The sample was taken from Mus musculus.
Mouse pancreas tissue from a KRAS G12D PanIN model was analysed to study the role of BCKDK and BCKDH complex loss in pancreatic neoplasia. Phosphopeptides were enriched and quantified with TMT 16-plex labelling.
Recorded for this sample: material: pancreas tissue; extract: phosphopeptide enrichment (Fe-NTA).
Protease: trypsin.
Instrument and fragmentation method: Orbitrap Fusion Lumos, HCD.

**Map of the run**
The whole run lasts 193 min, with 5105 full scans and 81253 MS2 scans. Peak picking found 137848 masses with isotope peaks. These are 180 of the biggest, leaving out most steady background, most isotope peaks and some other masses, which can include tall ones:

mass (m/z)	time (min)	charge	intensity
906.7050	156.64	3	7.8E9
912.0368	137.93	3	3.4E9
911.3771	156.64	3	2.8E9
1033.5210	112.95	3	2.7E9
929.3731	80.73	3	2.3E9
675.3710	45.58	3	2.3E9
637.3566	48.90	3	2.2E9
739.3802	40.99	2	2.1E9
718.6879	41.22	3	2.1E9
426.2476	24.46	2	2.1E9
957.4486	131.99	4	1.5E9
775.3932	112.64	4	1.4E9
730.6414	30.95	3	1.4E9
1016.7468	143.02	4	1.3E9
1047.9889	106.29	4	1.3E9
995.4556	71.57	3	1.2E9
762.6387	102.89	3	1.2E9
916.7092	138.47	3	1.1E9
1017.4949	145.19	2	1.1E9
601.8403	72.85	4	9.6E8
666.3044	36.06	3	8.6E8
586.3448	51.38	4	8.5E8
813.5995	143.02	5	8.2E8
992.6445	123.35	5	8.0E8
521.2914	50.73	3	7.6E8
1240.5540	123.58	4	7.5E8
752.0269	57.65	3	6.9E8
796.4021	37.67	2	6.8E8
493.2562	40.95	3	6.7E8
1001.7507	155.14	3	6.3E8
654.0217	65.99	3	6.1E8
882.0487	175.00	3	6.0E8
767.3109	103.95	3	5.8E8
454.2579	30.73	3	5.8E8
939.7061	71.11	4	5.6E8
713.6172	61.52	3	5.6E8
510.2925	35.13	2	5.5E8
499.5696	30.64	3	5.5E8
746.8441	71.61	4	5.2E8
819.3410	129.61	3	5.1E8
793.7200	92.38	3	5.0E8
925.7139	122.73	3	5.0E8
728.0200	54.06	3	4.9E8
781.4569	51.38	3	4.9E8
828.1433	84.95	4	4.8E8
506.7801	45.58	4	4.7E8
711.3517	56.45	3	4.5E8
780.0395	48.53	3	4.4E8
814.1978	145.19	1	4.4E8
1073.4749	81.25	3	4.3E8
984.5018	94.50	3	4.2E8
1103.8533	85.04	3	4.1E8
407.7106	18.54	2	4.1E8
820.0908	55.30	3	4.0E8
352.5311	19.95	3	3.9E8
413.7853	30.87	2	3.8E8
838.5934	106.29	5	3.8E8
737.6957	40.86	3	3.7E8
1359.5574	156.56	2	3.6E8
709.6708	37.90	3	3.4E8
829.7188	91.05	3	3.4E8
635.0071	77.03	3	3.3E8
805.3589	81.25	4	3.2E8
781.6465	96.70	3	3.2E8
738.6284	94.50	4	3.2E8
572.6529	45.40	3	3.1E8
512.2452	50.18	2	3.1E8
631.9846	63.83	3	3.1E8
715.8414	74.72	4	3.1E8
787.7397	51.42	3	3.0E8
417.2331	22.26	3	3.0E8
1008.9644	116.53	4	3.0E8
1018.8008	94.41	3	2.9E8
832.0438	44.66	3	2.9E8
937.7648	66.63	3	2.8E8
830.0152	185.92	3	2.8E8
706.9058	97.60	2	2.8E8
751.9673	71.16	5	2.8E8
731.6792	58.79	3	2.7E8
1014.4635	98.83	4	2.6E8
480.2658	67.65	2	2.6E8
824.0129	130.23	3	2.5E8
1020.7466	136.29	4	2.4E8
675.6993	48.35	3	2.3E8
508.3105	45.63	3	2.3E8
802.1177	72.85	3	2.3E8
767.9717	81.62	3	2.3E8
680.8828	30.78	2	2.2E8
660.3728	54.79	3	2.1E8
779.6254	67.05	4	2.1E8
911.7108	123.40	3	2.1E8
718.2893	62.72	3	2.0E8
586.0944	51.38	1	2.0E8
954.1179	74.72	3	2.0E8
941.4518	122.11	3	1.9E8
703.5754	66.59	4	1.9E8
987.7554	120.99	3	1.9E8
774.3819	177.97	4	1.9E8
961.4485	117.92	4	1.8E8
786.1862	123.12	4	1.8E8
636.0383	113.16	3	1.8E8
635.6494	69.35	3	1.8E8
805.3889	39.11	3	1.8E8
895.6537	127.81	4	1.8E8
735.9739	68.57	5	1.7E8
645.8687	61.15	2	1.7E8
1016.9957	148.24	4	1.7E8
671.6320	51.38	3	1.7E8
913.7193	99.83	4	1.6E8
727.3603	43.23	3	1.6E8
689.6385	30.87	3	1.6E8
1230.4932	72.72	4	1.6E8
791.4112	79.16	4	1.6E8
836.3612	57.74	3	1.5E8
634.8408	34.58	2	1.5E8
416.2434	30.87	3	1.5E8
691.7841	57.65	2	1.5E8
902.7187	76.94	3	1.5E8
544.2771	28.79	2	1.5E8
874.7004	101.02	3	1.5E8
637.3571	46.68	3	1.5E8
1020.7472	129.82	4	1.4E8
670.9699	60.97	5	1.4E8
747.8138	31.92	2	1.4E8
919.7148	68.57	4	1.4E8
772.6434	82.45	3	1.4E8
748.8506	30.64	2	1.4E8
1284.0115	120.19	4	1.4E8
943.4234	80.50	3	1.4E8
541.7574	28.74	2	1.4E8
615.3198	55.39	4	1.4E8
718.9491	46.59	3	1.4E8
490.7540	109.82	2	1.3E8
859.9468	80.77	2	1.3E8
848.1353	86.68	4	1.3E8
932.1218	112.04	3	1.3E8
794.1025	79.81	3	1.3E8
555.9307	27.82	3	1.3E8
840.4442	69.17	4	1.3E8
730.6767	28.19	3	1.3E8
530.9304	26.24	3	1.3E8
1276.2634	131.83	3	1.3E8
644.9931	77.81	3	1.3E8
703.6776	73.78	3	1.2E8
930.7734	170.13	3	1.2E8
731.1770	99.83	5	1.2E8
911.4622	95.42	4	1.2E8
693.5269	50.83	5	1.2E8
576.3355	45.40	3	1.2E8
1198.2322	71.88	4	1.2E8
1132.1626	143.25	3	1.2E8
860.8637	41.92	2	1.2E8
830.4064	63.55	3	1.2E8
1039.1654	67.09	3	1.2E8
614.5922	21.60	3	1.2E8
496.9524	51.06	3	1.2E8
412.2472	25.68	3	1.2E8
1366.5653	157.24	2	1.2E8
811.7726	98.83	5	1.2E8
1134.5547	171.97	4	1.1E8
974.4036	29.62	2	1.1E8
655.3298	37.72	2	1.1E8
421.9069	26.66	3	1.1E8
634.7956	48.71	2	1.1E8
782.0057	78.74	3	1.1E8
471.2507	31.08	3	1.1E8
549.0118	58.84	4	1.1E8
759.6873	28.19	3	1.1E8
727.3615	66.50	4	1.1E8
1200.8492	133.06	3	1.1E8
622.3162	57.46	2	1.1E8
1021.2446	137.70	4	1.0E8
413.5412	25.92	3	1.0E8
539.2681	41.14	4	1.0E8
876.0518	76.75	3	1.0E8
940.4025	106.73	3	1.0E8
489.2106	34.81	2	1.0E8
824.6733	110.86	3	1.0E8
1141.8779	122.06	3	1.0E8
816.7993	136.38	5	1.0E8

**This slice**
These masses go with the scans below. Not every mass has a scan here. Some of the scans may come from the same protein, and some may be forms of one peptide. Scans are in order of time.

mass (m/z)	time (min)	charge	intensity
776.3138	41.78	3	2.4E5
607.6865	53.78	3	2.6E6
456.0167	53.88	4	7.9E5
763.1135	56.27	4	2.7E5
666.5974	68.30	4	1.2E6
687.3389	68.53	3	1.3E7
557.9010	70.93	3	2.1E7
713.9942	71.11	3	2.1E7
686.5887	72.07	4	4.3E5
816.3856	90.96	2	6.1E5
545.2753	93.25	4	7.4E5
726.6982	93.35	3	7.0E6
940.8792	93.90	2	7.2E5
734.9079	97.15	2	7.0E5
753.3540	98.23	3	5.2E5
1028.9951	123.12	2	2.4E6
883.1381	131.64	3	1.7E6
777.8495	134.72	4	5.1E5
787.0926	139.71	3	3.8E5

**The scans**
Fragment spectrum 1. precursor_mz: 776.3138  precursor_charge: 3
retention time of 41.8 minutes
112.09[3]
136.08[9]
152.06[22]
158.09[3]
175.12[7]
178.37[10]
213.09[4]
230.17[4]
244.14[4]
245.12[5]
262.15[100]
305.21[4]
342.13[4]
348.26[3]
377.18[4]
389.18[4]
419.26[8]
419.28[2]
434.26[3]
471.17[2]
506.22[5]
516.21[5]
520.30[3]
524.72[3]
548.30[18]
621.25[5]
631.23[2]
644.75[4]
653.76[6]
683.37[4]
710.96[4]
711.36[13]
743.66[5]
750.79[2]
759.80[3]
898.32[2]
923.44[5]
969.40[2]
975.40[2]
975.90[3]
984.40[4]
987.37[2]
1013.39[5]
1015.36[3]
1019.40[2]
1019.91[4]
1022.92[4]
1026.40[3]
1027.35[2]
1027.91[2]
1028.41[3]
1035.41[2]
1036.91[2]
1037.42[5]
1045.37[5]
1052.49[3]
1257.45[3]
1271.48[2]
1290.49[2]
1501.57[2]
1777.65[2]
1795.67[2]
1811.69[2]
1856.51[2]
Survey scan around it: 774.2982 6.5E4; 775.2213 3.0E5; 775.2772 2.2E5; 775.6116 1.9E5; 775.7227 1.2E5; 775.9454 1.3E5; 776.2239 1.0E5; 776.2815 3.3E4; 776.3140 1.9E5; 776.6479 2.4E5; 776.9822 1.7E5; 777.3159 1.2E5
Putative IDs:
#1 (+304.21)-NEYPDEESS(+79.97)DRDEDSR, probability 50%
#2 (+304.21)-NEYPDEES(+79.97)SDRDEDSR, probability 50%
Too few site-determining ions to place the modification firmly.
Protein: Probable RNA polymerase II nuclear localization protein SLC7A6OS (Slc7a6os, Q7TPE5)
Peak labels (top candidate): 112.09 (immonium R-NH3), 136.08 (immonium Y), 158.09 (y1-NH3), 175.12 (y1), 213.09 (int PD), 244.14 (y2-H2O), 245.12 (y2-NH3), 262.15 (y2), 305.21 (whole tag), 342.13 (int PDE), 377.18 (y3), 389.18 (y6++), 419.26 (b1), 471.17 (int PDEE), 506.22 (y4), 516.21 (int DRDE), 520.30 (a2), 524.72 (y9-H3PO4++), 548.30 (b2), 621.25 (y5), 653.76 (y11-H3PO4++), 683.37 (a3), 711.36 (b3), 743.66 (parent-H3PO4+++), 759.80 (y13-H3PO4++), 923.44 (b5), 984.40 (b14-H3PO4++), 1027.91 (b15-H3PO4++), 1028.41 (b15-H3PO4++ iso1), 1052.49 (b6), 1257.45 (y10-H2O)

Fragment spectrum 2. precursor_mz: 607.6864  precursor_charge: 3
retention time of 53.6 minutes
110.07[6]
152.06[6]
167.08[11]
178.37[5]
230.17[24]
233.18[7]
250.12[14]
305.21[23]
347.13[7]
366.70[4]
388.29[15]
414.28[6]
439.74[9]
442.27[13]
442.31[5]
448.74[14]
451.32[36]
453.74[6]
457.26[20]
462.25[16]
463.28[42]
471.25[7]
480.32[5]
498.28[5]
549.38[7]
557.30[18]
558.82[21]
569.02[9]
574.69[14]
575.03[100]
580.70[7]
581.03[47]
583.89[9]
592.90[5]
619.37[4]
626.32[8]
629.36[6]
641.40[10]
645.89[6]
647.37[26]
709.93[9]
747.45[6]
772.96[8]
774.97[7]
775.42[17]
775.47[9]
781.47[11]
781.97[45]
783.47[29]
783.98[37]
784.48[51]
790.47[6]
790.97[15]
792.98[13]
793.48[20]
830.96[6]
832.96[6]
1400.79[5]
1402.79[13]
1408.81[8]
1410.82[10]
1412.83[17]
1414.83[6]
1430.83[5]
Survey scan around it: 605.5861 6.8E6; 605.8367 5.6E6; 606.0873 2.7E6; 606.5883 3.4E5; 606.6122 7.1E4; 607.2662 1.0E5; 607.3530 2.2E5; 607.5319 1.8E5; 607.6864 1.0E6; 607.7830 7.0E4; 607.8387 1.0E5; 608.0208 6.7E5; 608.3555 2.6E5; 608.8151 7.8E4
Putative IDs:
#1 (+304.21)-HDS(+79.97)TLK(+304.21)K(+304.21), probability 95%
Protein: Monocarboxylate transporter 2 (Slc16a7, O70451)
Peak labels: 110.07 (immonium H), 305.21 (whole tag), 414.28 (a1), 442.27 (b1), 442.31 (y2++), 451.32 (y1), 549.38 (y4++), 557.30 (b2), 575.03 (parent-H3PO4+++), 583.89 (y5-H3PO4++), 626.32 (b3-H3PO4), 641.40 (y6-H3PO4++)

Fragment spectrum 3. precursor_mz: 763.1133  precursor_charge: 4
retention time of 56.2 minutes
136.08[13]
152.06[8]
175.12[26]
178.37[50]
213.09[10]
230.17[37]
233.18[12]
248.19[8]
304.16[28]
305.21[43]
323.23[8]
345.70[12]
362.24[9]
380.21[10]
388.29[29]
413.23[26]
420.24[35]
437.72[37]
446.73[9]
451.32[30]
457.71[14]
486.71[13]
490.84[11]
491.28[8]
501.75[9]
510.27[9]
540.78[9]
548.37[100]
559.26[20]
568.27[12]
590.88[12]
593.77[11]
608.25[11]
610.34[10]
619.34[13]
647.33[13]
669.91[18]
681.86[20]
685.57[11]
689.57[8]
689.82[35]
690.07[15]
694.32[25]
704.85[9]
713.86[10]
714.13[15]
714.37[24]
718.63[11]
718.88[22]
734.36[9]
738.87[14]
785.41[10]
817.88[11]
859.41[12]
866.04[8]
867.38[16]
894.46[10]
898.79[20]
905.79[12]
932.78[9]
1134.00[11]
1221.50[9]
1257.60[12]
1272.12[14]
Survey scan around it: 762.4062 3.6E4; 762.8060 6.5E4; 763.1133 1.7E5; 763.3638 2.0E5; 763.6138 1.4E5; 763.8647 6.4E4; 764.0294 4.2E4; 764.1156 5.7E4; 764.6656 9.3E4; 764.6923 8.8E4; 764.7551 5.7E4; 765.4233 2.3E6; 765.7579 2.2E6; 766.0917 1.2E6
Putative IDs:
#1 (+304.21)-GGRDS(+79.97)DQDS(+79.97)AEEGTAEK(+304.21)PK(+304.21), probability 90%
#2 (+304.21)-GGRDS(+79.97)DQDSAEEGT(+79.97)AEK(+304.21)PK(+304.21), probability 5%
Too few site-determining ions to place the modification firmly.
Protein: F-box/LRR-repeat protein 3 (Fbxl3, Q8C4V4)
Peak labels (top candidate): 305.21 (whole tag), 345.70 (b4++), 362.24 (b1), 380.21 (b5-H3PO4++), 437.72 (b6-H3PO4++), 451.32 (y1), 486.71 (b6++), 490.84 (y3++), 501.75 (b7-H3PO4++), 548.37 (y2), 559.26 (b8-H3PO4++), 590.88 (y5++), 608.25 (b8++), 669.91 (y7++)

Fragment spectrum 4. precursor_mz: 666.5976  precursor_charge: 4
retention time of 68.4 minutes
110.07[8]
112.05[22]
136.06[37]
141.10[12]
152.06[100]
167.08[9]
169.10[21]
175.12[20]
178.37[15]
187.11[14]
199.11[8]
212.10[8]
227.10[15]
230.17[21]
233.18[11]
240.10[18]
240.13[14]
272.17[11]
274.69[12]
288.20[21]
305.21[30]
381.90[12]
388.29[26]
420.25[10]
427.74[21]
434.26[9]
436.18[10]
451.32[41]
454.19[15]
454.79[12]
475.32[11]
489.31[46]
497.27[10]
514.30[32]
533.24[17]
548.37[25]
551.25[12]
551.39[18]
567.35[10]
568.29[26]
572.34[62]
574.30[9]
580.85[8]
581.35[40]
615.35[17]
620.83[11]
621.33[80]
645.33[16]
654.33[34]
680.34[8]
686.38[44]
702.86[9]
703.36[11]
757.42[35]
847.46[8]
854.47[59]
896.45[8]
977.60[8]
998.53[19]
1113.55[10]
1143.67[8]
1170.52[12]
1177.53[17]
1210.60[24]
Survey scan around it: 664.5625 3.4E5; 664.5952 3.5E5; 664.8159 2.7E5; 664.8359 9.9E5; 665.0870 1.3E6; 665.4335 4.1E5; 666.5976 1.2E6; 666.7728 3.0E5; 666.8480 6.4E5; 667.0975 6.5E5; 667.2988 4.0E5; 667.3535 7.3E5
Putative IDs:
#1 (+304.21)-GNK(+304.21)S(+79.97)PSPPPDGSPAATPEIR, probability 95%
Protein: Myc box-dependent-interacting protein 1 (Bin1, O08539)
Peak labels: 141.10 (int PA-CO), 169.10 (int PA), 175.12 (y1), 199.11 (int TP), 227.10 (int PE), 240.13 (int PAA), 288.20 (y2), 305.21 (whole tag), 427.74 (y8++), 454.19 (int PPDGS), 454.79 (b3++), 489.31 (b4-H3PO4++), 497.27 (y4-NH3), 514.30 (y4), 551.25 (int PPPDGS), 581.35 (b6-H3PO4++), 615.35 (y5), 621.33 (b6-H2O++), 645.33 (y13-H2O++), 654.33 (y13++), 686.38 (y6), 702.86 (y14++), 703.36 (y14++ iso1), 757.42 (y7), 854.47 (y8), 896.45 (b12-H2O++), 977.60 (b4-H3PO4), 998.53 (y10), 1113.55 (y11), 1210.60 (y12)

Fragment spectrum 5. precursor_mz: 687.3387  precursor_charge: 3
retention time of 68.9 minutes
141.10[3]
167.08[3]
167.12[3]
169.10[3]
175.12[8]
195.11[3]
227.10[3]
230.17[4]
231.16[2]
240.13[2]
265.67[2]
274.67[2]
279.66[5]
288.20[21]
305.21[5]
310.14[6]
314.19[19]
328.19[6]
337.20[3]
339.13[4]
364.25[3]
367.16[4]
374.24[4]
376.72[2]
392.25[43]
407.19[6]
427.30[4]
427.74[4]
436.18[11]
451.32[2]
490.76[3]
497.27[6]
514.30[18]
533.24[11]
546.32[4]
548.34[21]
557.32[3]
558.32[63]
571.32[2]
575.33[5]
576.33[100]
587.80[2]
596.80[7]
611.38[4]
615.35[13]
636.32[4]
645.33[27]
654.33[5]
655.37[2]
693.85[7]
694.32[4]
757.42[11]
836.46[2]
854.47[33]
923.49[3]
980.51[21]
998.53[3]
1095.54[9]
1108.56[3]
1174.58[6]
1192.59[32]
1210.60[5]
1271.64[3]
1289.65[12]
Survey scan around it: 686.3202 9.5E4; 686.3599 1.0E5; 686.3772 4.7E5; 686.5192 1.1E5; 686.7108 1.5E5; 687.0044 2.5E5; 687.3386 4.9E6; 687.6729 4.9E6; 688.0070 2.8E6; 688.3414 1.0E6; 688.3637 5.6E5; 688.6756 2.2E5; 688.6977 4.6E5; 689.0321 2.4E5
Against scan 4, the neutral mass is about 603.37 Da lighter. Recurring here: scan 4's y1, y2, y4, y5, y7, y8 and y8++.
Putative IDs:
#1 (+304.21)-SPSPPPDGS(+79.97)PAATPEIR, probability 99%
Protein: Myc box-dependent-interacting protein 1 (Bin1, O08539)
Peak labels: 141.10 (int PA-CO), 167.12 (int PP-CO), 169.10 (int PA), 175.12 (y1), 195.11 (int PP), 227.10 (int PE), 240.13 (int PAA), 288.20 (y2), 305.21 (whole tag), 310.14 (int PPD), 364.25 (a1), 367.16 (int PPDG), 392.25 (b1), 407.19 (int PPPD), 427.74 (y8++), 490.76 (y10-H3PO4++), 497.27 (y4-NH3), 514.30 (y4), 548.34 (a3), 558.32 (b3-H2O), 576.33 (b3), 596.80 (y12-H3PO4++), 615.35 (y5), 645.33 (y13-H3PO4++), 655.37 (b4-H2O), 693.85 (y14-H3PO4++), 694.32 (y13++), 757.42 (y7), 836.46 (y8-H2O), 854.47 (y8), 923.49 (y9-H3PO4), 980.51 (y10-H3PO4), 1095.54 (y11-H3PO4), 1108.56 (b9-H3PO4), 1192.59 (y12-H3PO4), 1289.65 (y13-H3PO4)

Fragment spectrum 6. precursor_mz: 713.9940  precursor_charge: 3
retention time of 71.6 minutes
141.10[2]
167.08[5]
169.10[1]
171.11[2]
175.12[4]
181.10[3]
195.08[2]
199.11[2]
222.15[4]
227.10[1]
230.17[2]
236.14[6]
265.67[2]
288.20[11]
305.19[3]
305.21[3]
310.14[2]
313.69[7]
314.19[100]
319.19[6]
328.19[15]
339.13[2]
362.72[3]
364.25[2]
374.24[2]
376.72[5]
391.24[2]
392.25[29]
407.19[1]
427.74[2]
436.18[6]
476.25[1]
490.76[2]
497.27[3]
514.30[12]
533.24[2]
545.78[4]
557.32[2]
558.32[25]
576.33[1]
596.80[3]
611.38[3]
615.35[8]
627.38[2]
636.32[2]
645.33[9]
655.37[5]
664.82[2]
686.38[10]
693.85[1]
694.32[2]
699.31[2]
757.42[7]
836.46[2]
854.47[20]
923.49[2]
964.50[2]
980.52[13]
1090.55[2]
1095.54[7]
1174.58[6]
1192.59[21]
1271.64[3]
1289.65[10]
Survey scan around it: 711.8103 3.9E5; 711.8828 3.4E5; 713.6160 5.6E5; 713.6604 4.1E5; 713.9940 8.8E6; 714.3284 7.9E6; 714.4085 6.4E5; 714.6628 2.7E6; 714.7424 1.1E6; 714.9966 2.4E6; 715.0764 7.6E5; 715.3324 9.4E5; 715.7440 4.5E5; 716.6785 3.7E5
Compared with scan 5, this peptide measures about 79.97 Da heavier. Recurring here: scan 5's y1, y2, y4, y5, y7, y8, y8++ and y13++.
Putative IDs:
#1 (+304.21)-SPS(+79.97)PPPDGS(+79.97)PAATPEIR, probability 98%
Protein: Myc box-dependent-interacting protein 1 (Bin1, O08539)
Peak labels: 141.10 (int PA-CO), 169.10 (int PA), 171.11 (int TP-CO), 175.12 (y1), 181.10 (int TP-H2O), 199.11 (int TP), 227.10 (int PE), 288.20 (y2), 305.21 (whole tag), 310.14 (int PPD), 364.25 (a1), 392.25 (b1), 407.19 (int PPPD), 427.74 (y8++), 490.76 (y10-H3PO4++), 497.27 (y4-NH3), 514.30 (y4), 558.32 (b3-H3PO4), 596.80 (y12-H3PO4++), 615.35 (y5), 645.33 (y13-H3PO4++), 655.37 (b4-H3PO4), 686.38 (y6), 693.85 (y14-H3PO4++), 694.32 (y13++), 757.42 (y7), 836.46 (y8-H2O), 854.47 (y8), 923.49 (y9-H3PO4), 964.50 (b7-H3PO4), 980.52 (y10-H3PO4), 1095.54 (y11-H3PO4), 1192.59 (y12-H3PO4), 1289.65 (y13-H3PO4)

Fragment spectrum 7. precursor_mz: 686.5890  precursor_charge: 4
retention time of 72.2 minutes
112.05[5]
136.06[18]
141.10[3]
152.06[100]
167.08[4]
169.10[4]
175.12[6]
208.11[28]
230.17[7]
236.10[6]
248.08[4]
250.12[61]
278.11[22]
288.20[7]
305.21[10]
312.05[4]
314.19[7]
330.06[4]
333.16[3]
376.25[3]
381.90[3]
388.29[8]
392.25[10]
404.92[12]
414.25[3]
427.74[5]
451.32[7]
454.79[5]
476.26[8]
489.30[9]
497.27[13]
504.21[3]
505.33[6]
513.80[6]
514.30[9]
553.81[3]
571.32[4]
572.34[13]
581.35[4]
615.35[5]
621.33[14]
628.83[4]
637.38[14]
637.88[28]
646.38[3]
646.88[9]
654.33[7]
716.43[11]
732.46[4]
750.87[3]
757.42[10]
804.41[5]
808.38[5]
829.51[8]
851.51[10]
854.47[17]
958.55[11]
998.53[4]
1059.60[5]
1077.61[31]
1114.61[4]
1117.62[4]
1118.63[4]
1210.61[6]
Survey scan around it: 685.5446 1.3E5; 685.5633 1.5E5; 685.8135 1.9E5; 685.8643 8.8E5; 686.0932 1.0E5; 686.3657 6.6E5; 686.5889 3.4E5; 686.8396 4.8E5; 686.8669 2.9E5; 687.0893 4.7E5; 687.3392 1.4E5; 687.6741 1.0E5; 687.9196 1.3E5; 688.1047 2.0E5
Relative to scan 4, the neutral mass is about 79.97 Da heavier. Recurring here: that scan's y4, y5, y7, y8, y8++, y10, y12 and y13++.
Putative IDs:
#1 (+304.21)-GNK(+304.21)S(+79.97)PS(+79.97)PPPDGSPAATPEIR, probability 99%
Protein: Myc box-dependent-interacting protein 1 (Bin1, O08539)
Peak labels: 175.12 (y1), 288.20 (y2), 305.21 (whole tag), 427.74 (y8++), 454.79 (b3++), 489.30 (b4-H3PO4++), 497.27 (y4-NH3), 514.30 (y4), 615.35 (y5), 621.33 (b6-H3PO4++), 654.33 (y13++), 757.42 (y7), 854.47 (y8), 998.53 (y10), 1210.61 (y12)

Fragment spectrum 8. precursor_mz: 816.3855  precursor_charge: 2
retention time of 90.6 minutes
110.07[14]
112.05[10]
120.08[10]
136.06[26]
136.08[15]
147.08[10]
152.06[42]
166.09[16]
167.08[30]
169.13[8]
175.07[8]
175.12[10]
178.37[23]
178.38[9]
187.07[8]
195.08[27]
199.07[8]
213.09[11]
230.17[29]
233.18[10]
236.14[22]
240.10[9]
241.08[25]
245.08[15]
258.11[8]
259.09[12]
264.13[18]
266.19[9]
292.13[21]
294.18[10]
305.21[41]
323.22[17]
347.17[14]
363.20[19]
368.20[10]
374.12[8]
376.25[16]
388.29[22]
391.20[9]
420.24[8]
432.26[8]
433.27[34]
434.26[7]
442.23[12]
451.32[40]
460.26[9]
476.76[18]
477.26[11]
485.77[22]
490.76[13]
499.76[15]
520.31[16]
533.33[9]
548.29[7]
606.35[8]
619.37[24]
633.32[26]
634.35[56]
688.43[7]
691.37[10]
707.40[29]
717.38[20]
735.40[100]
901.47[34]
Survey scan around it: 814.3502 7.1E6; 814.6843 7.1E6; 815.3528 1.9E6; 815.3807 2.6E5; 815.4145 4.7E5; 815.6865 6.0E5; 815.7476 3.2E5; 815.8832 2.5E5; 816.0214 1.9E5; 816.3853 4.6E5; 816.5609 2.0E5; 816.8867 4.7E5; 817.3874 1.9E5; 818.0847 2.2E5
Putative IDs:
#1 (+304.21)-QSNTPS(+79.97)PPVSSF, probability 99%
Protein: TATA element modulatory factor (Tmf1, B9EKI3)
Peak labels: 120.08 (immonium F), 166.09 (y1), 294.18 (int PPV), 305.21 (whole tag), 433.27 (b1), 520.31 (b2), 606.35 (a3), 633.32 (y6), 634.35 (b3), 707.40 (a4), 717.38 (b4-H2O), 735.40 (b4), 901.47 (b6-H3PO4)

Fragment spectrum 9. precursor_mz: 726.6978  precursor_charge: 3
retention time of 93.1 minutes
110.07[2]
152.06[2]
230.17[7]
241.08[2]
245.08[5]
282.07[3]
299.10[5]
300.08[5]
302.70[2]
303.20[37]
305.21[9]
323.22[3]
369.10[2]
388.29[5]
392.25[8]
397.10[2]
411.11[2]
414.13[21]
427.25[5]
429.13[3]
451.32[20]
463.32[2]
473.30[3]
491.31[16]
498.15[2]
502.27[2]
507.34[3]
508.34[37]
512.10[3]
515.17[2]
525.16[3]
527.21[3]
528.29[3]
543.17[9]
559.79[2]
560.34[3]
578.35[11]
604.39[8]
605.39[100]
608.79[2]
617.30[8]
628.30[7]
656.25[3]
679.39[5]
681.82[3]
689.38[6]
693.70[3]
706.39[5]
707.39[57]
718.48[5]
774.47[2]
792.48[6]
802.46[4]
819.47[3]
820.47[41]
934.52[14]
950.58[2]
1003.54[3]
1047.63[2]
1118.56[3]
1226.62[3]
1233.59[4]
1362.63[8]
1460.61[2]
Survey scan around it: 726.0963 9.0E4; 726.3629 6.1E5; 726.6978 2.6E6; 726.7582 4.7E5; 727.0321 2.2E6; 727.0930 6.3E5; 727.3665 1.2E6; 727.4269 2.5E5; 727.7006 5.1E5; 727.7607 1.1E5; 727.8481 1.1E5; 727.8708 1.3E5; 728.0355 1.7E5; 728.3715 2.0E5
Putative IDs:
#1 (+304.21)-SVSEINS(+79.97)DDELPGK(+304.21), probability 99%
Protein: TATA element modulatory factor (Tmf1, B9EKI3)
Peak labels: 245.08 (int DE), 303.20 (y3++), 305.21 (whole tag), 392.25 (b1), 451.32 (y1), 463.32 (a2), 473.30 (b2-H2O), 491.31 (b2), 508.34 (y2), 512.10 (int NS(+79.97)DD), 560.34 (b3-H2O), 578.35 (b3), 605.39 (y3), 679.39 (a4), 689.38 (b4-H2O), 707.39 (b4), 718.48 (y4), 792.48 (a5), 802.46 (b5-H2O), 820.47 (b5), 934.52 (b6), 1003.54 (b7-H3PO4), 1118.56 (b8-H3PO4), 1233.59 (b9-H3PO4), 1362.63 (b10-H3PO4), 1460.61 (b10)

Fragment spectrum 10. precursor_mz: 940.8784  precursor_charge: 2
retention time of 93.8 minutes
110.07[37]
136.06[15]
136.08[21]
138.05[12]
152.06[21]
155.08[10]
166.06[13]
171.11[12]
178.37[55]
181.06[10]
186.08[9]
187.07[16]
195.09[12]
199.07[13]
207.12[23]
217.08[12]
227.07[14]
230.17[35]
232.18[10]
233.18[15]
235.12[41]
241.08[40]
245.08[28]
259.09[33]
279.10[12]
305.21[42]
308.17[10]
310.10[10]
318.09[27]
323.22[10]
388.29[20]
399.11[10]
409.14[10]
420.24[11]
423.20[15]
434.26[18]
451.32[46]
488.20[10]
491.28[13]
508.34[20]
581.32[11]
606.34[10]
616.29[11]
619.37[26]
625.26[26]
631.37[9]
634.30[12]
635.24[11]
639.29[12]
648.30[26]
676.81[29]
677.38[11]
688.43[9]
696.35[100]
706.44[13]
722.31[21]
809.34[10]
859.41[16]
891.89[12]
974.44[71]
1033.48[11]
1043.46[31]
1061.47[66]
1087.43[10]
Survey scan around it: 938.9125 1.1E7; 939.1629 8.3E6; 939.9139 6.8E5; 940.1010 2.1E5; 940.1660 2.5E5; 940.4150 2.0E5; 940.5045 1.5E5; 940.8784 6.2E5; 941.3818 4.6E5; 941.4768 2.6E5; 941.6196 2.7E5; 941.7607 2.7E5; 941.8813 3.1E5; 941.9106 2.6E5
Putative IDs:
#1 (+304.21)-EFDYDSPHGLDS(+79.97)D, probability 99%
Protein: Probable RNA polymerase II nuclear localization protein SLC7A6OS (Slc7a6os, Q7TPE5)
Peak labels: 110.07 (immonium H), 136.08 (immonium Y), 171.11 (int GL), 195.09 (int HG), 207.12 (int PH-CO), 235.12 (int PH), 279.10 (int DY), 305.21 (whole tag), 308.17 (int HGL), 318.09 (y3-H3PO4), 423.20 (int HGLD), 434.26 (b1), 488.20 (y5-H3PO4), 581.32 (b2), 625.26 (y6-H3PO4), 639.29 (b8-H2O++), 648.30 (b8++), 676.81 (b9++), 696.35 (b3), 722.31 (y7-H3PO4), 809.34 (y8-H3PO4), 859.41 (b4), 891.89 (parent-H3PO4++), 974.44 (b5), 1033.48 (a6), 1043.46 (b6-H2O), 1061.47 (b6), 1087.43 (y10-H3PO4)

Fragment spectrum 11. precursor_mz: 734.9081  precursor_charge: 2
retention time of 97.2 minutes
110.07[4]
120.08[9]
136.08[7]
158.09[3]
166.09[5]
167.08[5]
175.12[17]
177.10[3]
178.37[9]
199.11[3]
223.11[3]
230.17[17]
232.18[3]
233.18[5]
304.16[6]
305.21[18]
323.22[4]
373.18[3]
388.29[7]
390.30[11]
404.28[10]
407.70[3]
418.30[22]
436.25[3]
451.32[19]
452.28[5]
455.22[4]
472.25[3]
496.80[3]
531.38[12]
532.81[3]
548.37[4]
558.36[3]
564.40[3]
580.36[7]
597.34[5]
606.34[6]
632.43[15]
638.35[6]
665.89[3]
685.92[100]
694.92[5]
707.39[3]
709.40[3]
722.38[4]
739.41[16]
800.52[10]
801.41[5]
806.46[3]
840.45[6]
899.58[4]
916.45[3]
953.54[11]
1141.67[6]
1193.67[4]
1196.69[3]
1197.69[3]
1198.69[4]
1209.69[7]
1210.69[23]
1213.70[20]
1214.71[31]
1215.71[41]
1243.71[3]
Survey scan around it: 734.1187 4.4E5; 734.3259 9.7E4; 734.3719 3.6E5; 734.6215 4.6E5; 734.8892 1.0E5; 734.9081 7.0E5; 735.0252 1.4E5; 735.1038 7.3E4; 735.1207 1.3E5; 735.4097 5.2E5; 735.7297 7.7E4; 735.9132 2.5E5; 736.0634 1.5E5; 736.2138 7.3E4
Putative IDs:
#1 (+304.21)-LITPAVVS(+79.97)ER, probability 99%
Protein: Small ribosomal subunit protein eS25 (Rps25, P62852)
Peak labels: 158.09 (y1-NH3), 175.12 (y1), 304.16 (y2), 305.21 (whole tag), 373.18 (y3-H3PO4), 390.30 (a1), 418.30 (b1), 472.25 (y4-H3PO4), 531.38 (b2), 632.43 (b3), 685.92 (parent-H3PO4++), 739.41 (y7-H3PO4), 800.52 (b5), 840.45 (y8-H3PO4), 899.58 (b6), 953.54 (y9-H3PO4)

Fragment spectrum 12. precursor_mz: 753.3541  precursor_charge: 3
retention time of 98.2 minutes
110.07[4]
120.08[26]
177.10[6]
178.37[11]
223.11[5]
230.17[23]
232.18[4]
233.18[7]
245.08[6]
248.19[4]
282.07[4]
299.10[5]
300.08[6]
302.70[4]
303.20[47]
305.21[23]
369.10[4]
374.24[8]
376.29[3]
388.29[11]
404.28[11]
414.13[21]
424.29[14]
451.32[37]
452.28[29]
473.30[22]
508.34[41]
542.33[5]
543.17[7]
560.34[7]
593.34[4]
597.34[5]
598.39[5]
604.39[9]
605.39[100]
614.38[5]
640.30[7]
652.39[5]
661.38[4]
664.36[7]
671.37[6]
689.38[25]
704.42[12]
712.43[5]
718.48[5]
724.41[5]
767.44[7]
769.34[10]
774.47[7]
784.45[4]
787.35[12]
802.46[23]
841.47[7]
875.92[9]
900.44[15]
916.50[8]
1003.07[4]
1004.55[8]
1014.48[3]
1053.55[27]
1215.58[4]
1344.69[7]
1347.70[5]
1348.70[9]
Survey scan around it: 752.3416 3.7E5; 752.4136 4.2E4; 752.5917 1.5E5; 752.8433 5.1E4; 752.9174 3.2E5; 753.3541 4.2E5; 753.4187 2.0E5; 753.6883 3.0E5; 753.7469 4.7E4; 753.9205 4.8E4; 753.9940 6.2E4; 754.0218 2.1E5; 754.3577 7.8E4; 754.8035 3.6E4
Compared with scan 9, this peptide measures about 79.97 Da heavier. The peaks in common include that scan's y1, y2, y3, y3++ and y4. Shifted by that mass: scan 9's b4 to 787.35, b5 to 900.44, b6 to 1014.48.
Putative IDs:
#1 (+304.21)-S(+79.97)VSEINS(+79.97)DDELPGK(+304.21), probability 98%
Protein: TATA element modulatory factor (Tmf1, B9EKI3)
Peak labels: 245.08 (int DE), 303.20 (y3++), 305.21 (whole tag), 451.32 (y1), 473.30 (b2-H3PO4), 508.34 (y2), 560.34 (b3-H3PO4), 605.39 (y3), 640.30 (b3-H2O), 689.38 (b4-H3PO4), 718.48 (y4), 769.34 (b4-H2O), 787.35 (b4), 802.46 (b5-H3PO4), 900.44 (b5), 916.50 (b6-H3PO4), 1014.48 (b6)

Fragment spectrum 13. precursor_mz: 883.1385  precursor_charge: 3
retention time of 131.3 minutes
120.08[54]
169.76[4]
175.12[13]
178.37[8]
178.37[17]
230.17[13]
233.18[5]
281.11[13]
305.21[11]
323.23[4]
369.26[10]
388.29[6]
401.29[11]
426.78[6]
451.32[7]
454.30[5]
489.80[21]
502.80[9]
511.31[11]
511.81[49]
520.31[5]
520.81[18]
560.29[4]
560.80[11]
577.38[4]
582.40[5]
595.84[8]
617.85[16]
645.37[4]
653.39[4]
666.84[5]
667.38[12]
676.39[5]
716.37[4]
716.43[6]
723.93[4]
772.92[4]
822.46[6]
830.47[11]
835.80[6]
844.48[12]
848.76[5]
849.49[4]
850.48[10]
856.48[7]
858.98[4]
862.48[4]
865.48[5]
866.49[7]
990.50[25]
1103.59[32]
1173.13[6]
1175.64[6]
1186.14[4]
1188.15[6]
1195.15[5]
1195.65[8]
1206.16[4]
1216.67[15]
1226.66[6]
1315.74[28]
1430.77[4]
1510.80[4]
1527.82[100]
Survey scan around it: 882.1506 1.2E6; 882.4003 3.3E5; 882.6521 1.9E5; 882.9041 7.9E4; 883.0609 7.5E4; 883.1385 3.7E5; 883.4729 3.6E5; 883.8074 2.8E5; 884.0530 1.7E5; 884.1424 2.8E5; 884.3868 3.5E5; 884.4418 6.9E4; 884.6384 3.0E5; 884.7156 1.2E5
Putative IDs:
#1 (+304.21)-K(+304.21)TS(+79.97)DPDVILC(+57.02)NSVELIR, probability 75%
#2 (+304.21)-K(+304.21)T(+79.97)SDPDVILC(+57.02)NSVELIR, probability 25%
Too few site-determining ions to place the modification firmly.
Protein: Probable RNA polymerase II nuclear localization protein SLC7A6OS (Slc7a6os, Q7TPE5)
Peak labels (top candidate): 175.12 (y1), 305.21 (whole tag), 369.26 (b1++), 401.29 (y3), 454.30 (b3-H3PO4++), 511.81 (b4-H3PO4++), 560.80 (b4++), 617.85 (b6-H3PO4++), 666.84 (b6++), 667.38 (b7-H3PO4++), 716.37 (b7++), 716.43 (y6), 723.93 (b8-H3PO4++), 772.92 (b8++), 830.47 (y7), 850.48 (parent-H3PO4+++), 990.50 (y8), 1103.59 (y9), 1216.67 (y10), 1315.74 (y11), 1430.77 (y12), 1510.80 (y13-NH3), 1527.82 (y13)

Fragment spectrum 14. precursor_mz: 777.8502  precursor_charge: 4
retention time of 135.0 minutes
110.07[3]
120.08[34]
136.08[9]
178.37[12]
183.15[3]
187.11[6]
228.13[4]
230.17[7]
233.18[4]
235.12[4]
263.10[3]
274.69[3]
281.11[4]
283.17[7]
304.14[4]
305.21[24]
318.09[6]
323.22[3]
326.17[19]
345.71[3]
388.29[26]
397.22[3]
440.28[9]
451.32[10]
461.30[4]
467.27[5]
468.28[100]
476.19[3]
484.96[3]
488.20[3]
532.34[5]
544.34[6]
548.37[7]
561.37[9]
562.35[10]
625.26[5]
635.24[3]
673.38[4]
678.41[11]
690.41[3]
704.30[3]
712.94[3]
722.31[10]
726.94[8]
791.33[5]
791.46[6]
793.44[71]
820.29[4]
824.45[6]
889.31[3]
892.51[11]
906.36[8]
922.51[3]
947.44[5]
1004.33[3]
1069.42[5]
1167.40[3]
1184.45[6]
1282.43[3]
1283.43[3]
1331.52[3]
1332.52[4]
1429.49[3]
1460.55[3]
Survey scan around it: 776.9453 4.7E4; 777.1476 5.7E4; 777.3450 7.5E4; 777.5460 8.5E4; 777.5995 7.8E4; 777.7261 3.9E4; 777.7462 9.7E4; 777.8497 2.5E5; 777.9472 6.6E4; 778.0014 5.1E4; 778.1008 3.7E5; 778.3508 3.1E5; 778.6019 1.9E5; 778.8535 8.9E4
Putative IDs:
#1 (+304.21)-YPLDVQK(+304.21)EFDYDS(+79.97)PHGLDS(+79.97)D, probability 98%
Protein: Probable RNA polymerase II nuclear localization protein SLC7A6OS (Slc7a6os, Q7TPE5)
Peak labels: 110.07 (immonium H), 120.08 (immonium F), 136.08 (immonium Y), 228.13 (int VQ), 235.12 (int PH), 263.10 (int FD), 305.21 (whole tag), 318.09 (y3-H3PO4), 326.17 (int PLD), 440.28 (a1), 468.28 (b1), 488.20 (y5-H3PO4), 544.34 (int K(+304.21)E-H2O), 561.37 (int QK(+304.21)), 562.35 (int K(+304.21)E), 625.26 (y6-H3PO4), 678.41 (b3), 690.41 (int QK(+304.21)E), 722.31 (y7-H3PO4), 726.94 (b7++), 791.46 (b8++), 793.44 (b4), 820.29 (y7), 824.45 (int K(+304.21)EFD), 889.31 (y8-H3PO4), 892.51 (b5), 922.51 (b10++), 1004.33 (y9-H3PO4), 1167.40 (y10-H3PO4), 1282.43 (y11-H3PO4), 1283.43 (y11-H3PO4 iso1), 1429.49 (y12-H3PO4)

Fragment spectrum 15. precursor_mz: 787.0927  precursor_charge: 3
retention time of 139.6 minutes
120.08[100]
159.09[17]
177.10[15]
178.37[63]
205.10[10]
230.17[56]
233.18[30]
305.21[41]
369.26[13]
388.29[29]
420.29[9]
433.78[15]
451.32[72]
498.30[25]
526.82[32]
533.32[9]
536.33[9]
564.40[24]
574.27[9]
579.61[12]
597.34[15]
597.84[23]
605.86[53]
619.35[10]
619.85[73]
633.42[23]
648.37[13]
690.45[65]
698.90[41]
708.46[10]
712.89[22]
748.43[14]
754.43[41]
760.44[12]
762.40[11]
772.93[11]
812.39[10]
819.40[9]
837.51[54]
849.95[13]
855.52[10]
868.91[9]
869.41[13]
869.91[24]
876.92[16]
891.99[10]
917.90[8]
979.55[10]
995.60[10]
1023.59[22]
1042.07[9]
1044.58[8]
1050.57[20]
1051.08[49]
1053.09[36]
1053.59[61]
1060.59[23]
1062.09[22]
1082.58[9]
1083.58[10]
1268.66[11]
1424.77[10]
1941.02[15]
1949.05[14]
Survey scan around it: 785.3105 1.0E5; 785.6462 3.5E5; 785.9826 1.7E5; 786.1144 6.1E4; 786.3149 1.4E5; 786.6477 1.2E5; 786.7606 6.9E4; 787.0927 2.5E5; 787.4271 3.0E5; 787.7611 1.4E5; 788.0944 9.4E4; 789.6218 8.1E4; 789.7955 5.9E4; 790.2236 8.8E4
Putative IDs:
#1 (+304.21)-K(+304.21)EEGWWFGS(+79.97)LK(+304.21), probability 99%
Protein: Nostrin (Nostrin, Q6WKZ7)
Peak labels: 120.08 (immonium F), 159.09 (immonium W), 177.10 (int FG-CO), 205.10 (int FG), 305.21 (whole tag), 369.26 (b1++), 433.78 (b2++), 451.32 (y1), 498.30 (b3++), 526.82 (b4++), 564.40 (y2), 619.85 (b5++), 633.42 (y3-H3PO4), 690.45 (y4-H3PO4), 712.89 (b6++), 754.43 (parent-H3PO4+++), 837.51 (y5-H3PO4), 995.60 (b3), 1023.59 (y6-H3PO4), 1424.77 (b6)

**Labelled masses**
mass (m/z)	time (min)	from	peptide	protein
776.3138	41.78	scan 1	(+304.21)-NEYPDEESS(+79.97)DRDEDSR (site uncertain)	Slc7a6os
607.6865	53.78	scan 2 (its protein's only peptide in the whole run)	(+304.21)-HDS(+79.97)TLK(+304.21)K(+304.21)	Slc16a7 (rests on one peptide)
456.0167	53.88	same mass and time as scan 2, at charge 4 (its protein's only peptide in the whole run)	(+304.21)-HDS(+79.97)TLK(+304.21)K(+304.21)	Slc16a7 (rests on one peptide)
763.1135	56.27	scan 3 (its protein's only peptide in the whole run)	(+304.21)-GGRDS(+79.97)DQDS(+79.97)AEEGTAEK(+304.21)PK(+304.21) (site uncertain)	Fbxl3 (rests on one peptide)
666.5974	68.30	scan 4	(+304.21)-GNK(+304.21)S(+79.97)PSPPPDGSPAATPEIR	Bin1
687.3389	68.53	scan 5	(+304.21)-SPSPPPDGS(+79.97)PAATPEIR	Bin1
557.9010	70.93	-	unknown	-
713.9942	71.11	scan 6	(+304.21)-SPS(+79.97)PPPDGS(+79.97)PAATPEIR	Bin1
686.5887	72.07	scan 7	(+304.21)-GNK(+304.21)S(+79.97)PS(+79.97)PPPDGSPAATPEIR	Bin1
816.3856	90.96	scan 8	(+304.21)-QSNTPS(+79.97)PPVSSF	Tmf1
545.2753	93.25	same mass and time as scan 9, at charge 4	(+304.21)-SVSEINS(+79.97)DDELPGK(+304.21)	Tmf1
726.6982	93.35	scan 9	(+304.21)-SVSEINS(+79.97)DDELPGK(+304.21)	Tmf1
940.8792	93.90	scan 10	(+304.21)-EFDYDSPHGLDS(+79.97)D	Slc7a6os
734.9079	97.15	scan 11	(+304.21)-LITPAVVS(+79.97)ER	Rps25
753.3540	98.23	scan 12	(+304.21)-S(+79.97)VSEINS(+79.97)DDELPGK(+304.21)	Tmf1
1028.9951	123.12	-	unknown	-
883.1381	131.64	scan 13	(+304.21)-K(+304.21)TS(+79.97)DPDVILC(+57.02)NSVELIR (site uncertain)	Slc7a6os
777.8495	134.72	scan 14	(+304.21)-YPLDVQK(+304.21)EFDYDS(+79.97)PHGLDS(+79.97)D	Slc7a6os
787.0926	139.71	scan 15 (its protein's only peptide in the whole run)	(+304.21)-K(+304.21)EEGWWFGS(+79.97)LK(+304.21)	Nostrin (rests on one peptide)

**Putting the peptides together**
- Scans 1, 10, 13 and 14: 4 peptides of Probable RNA polymerase II nuclear localization protein SLC7A6OS (Slc7a6os, Q7TPE5). These scans cover residues 154-170, 249-264 and 287-306 of its 306 residues.
- Scans 4, 5, 6 and 7: 2 peptides of Myc box-dependent-interacting protein 1 (Bin1, O08539). These scans cover residues 293-312 of its 588 residues.
- Scans 8, 9 and 12: 2 peptides of TATA element modulatory factor (Tmf1, B9EKI3). These scans cover residues 234-245 and 334-347 of its 1091 residues.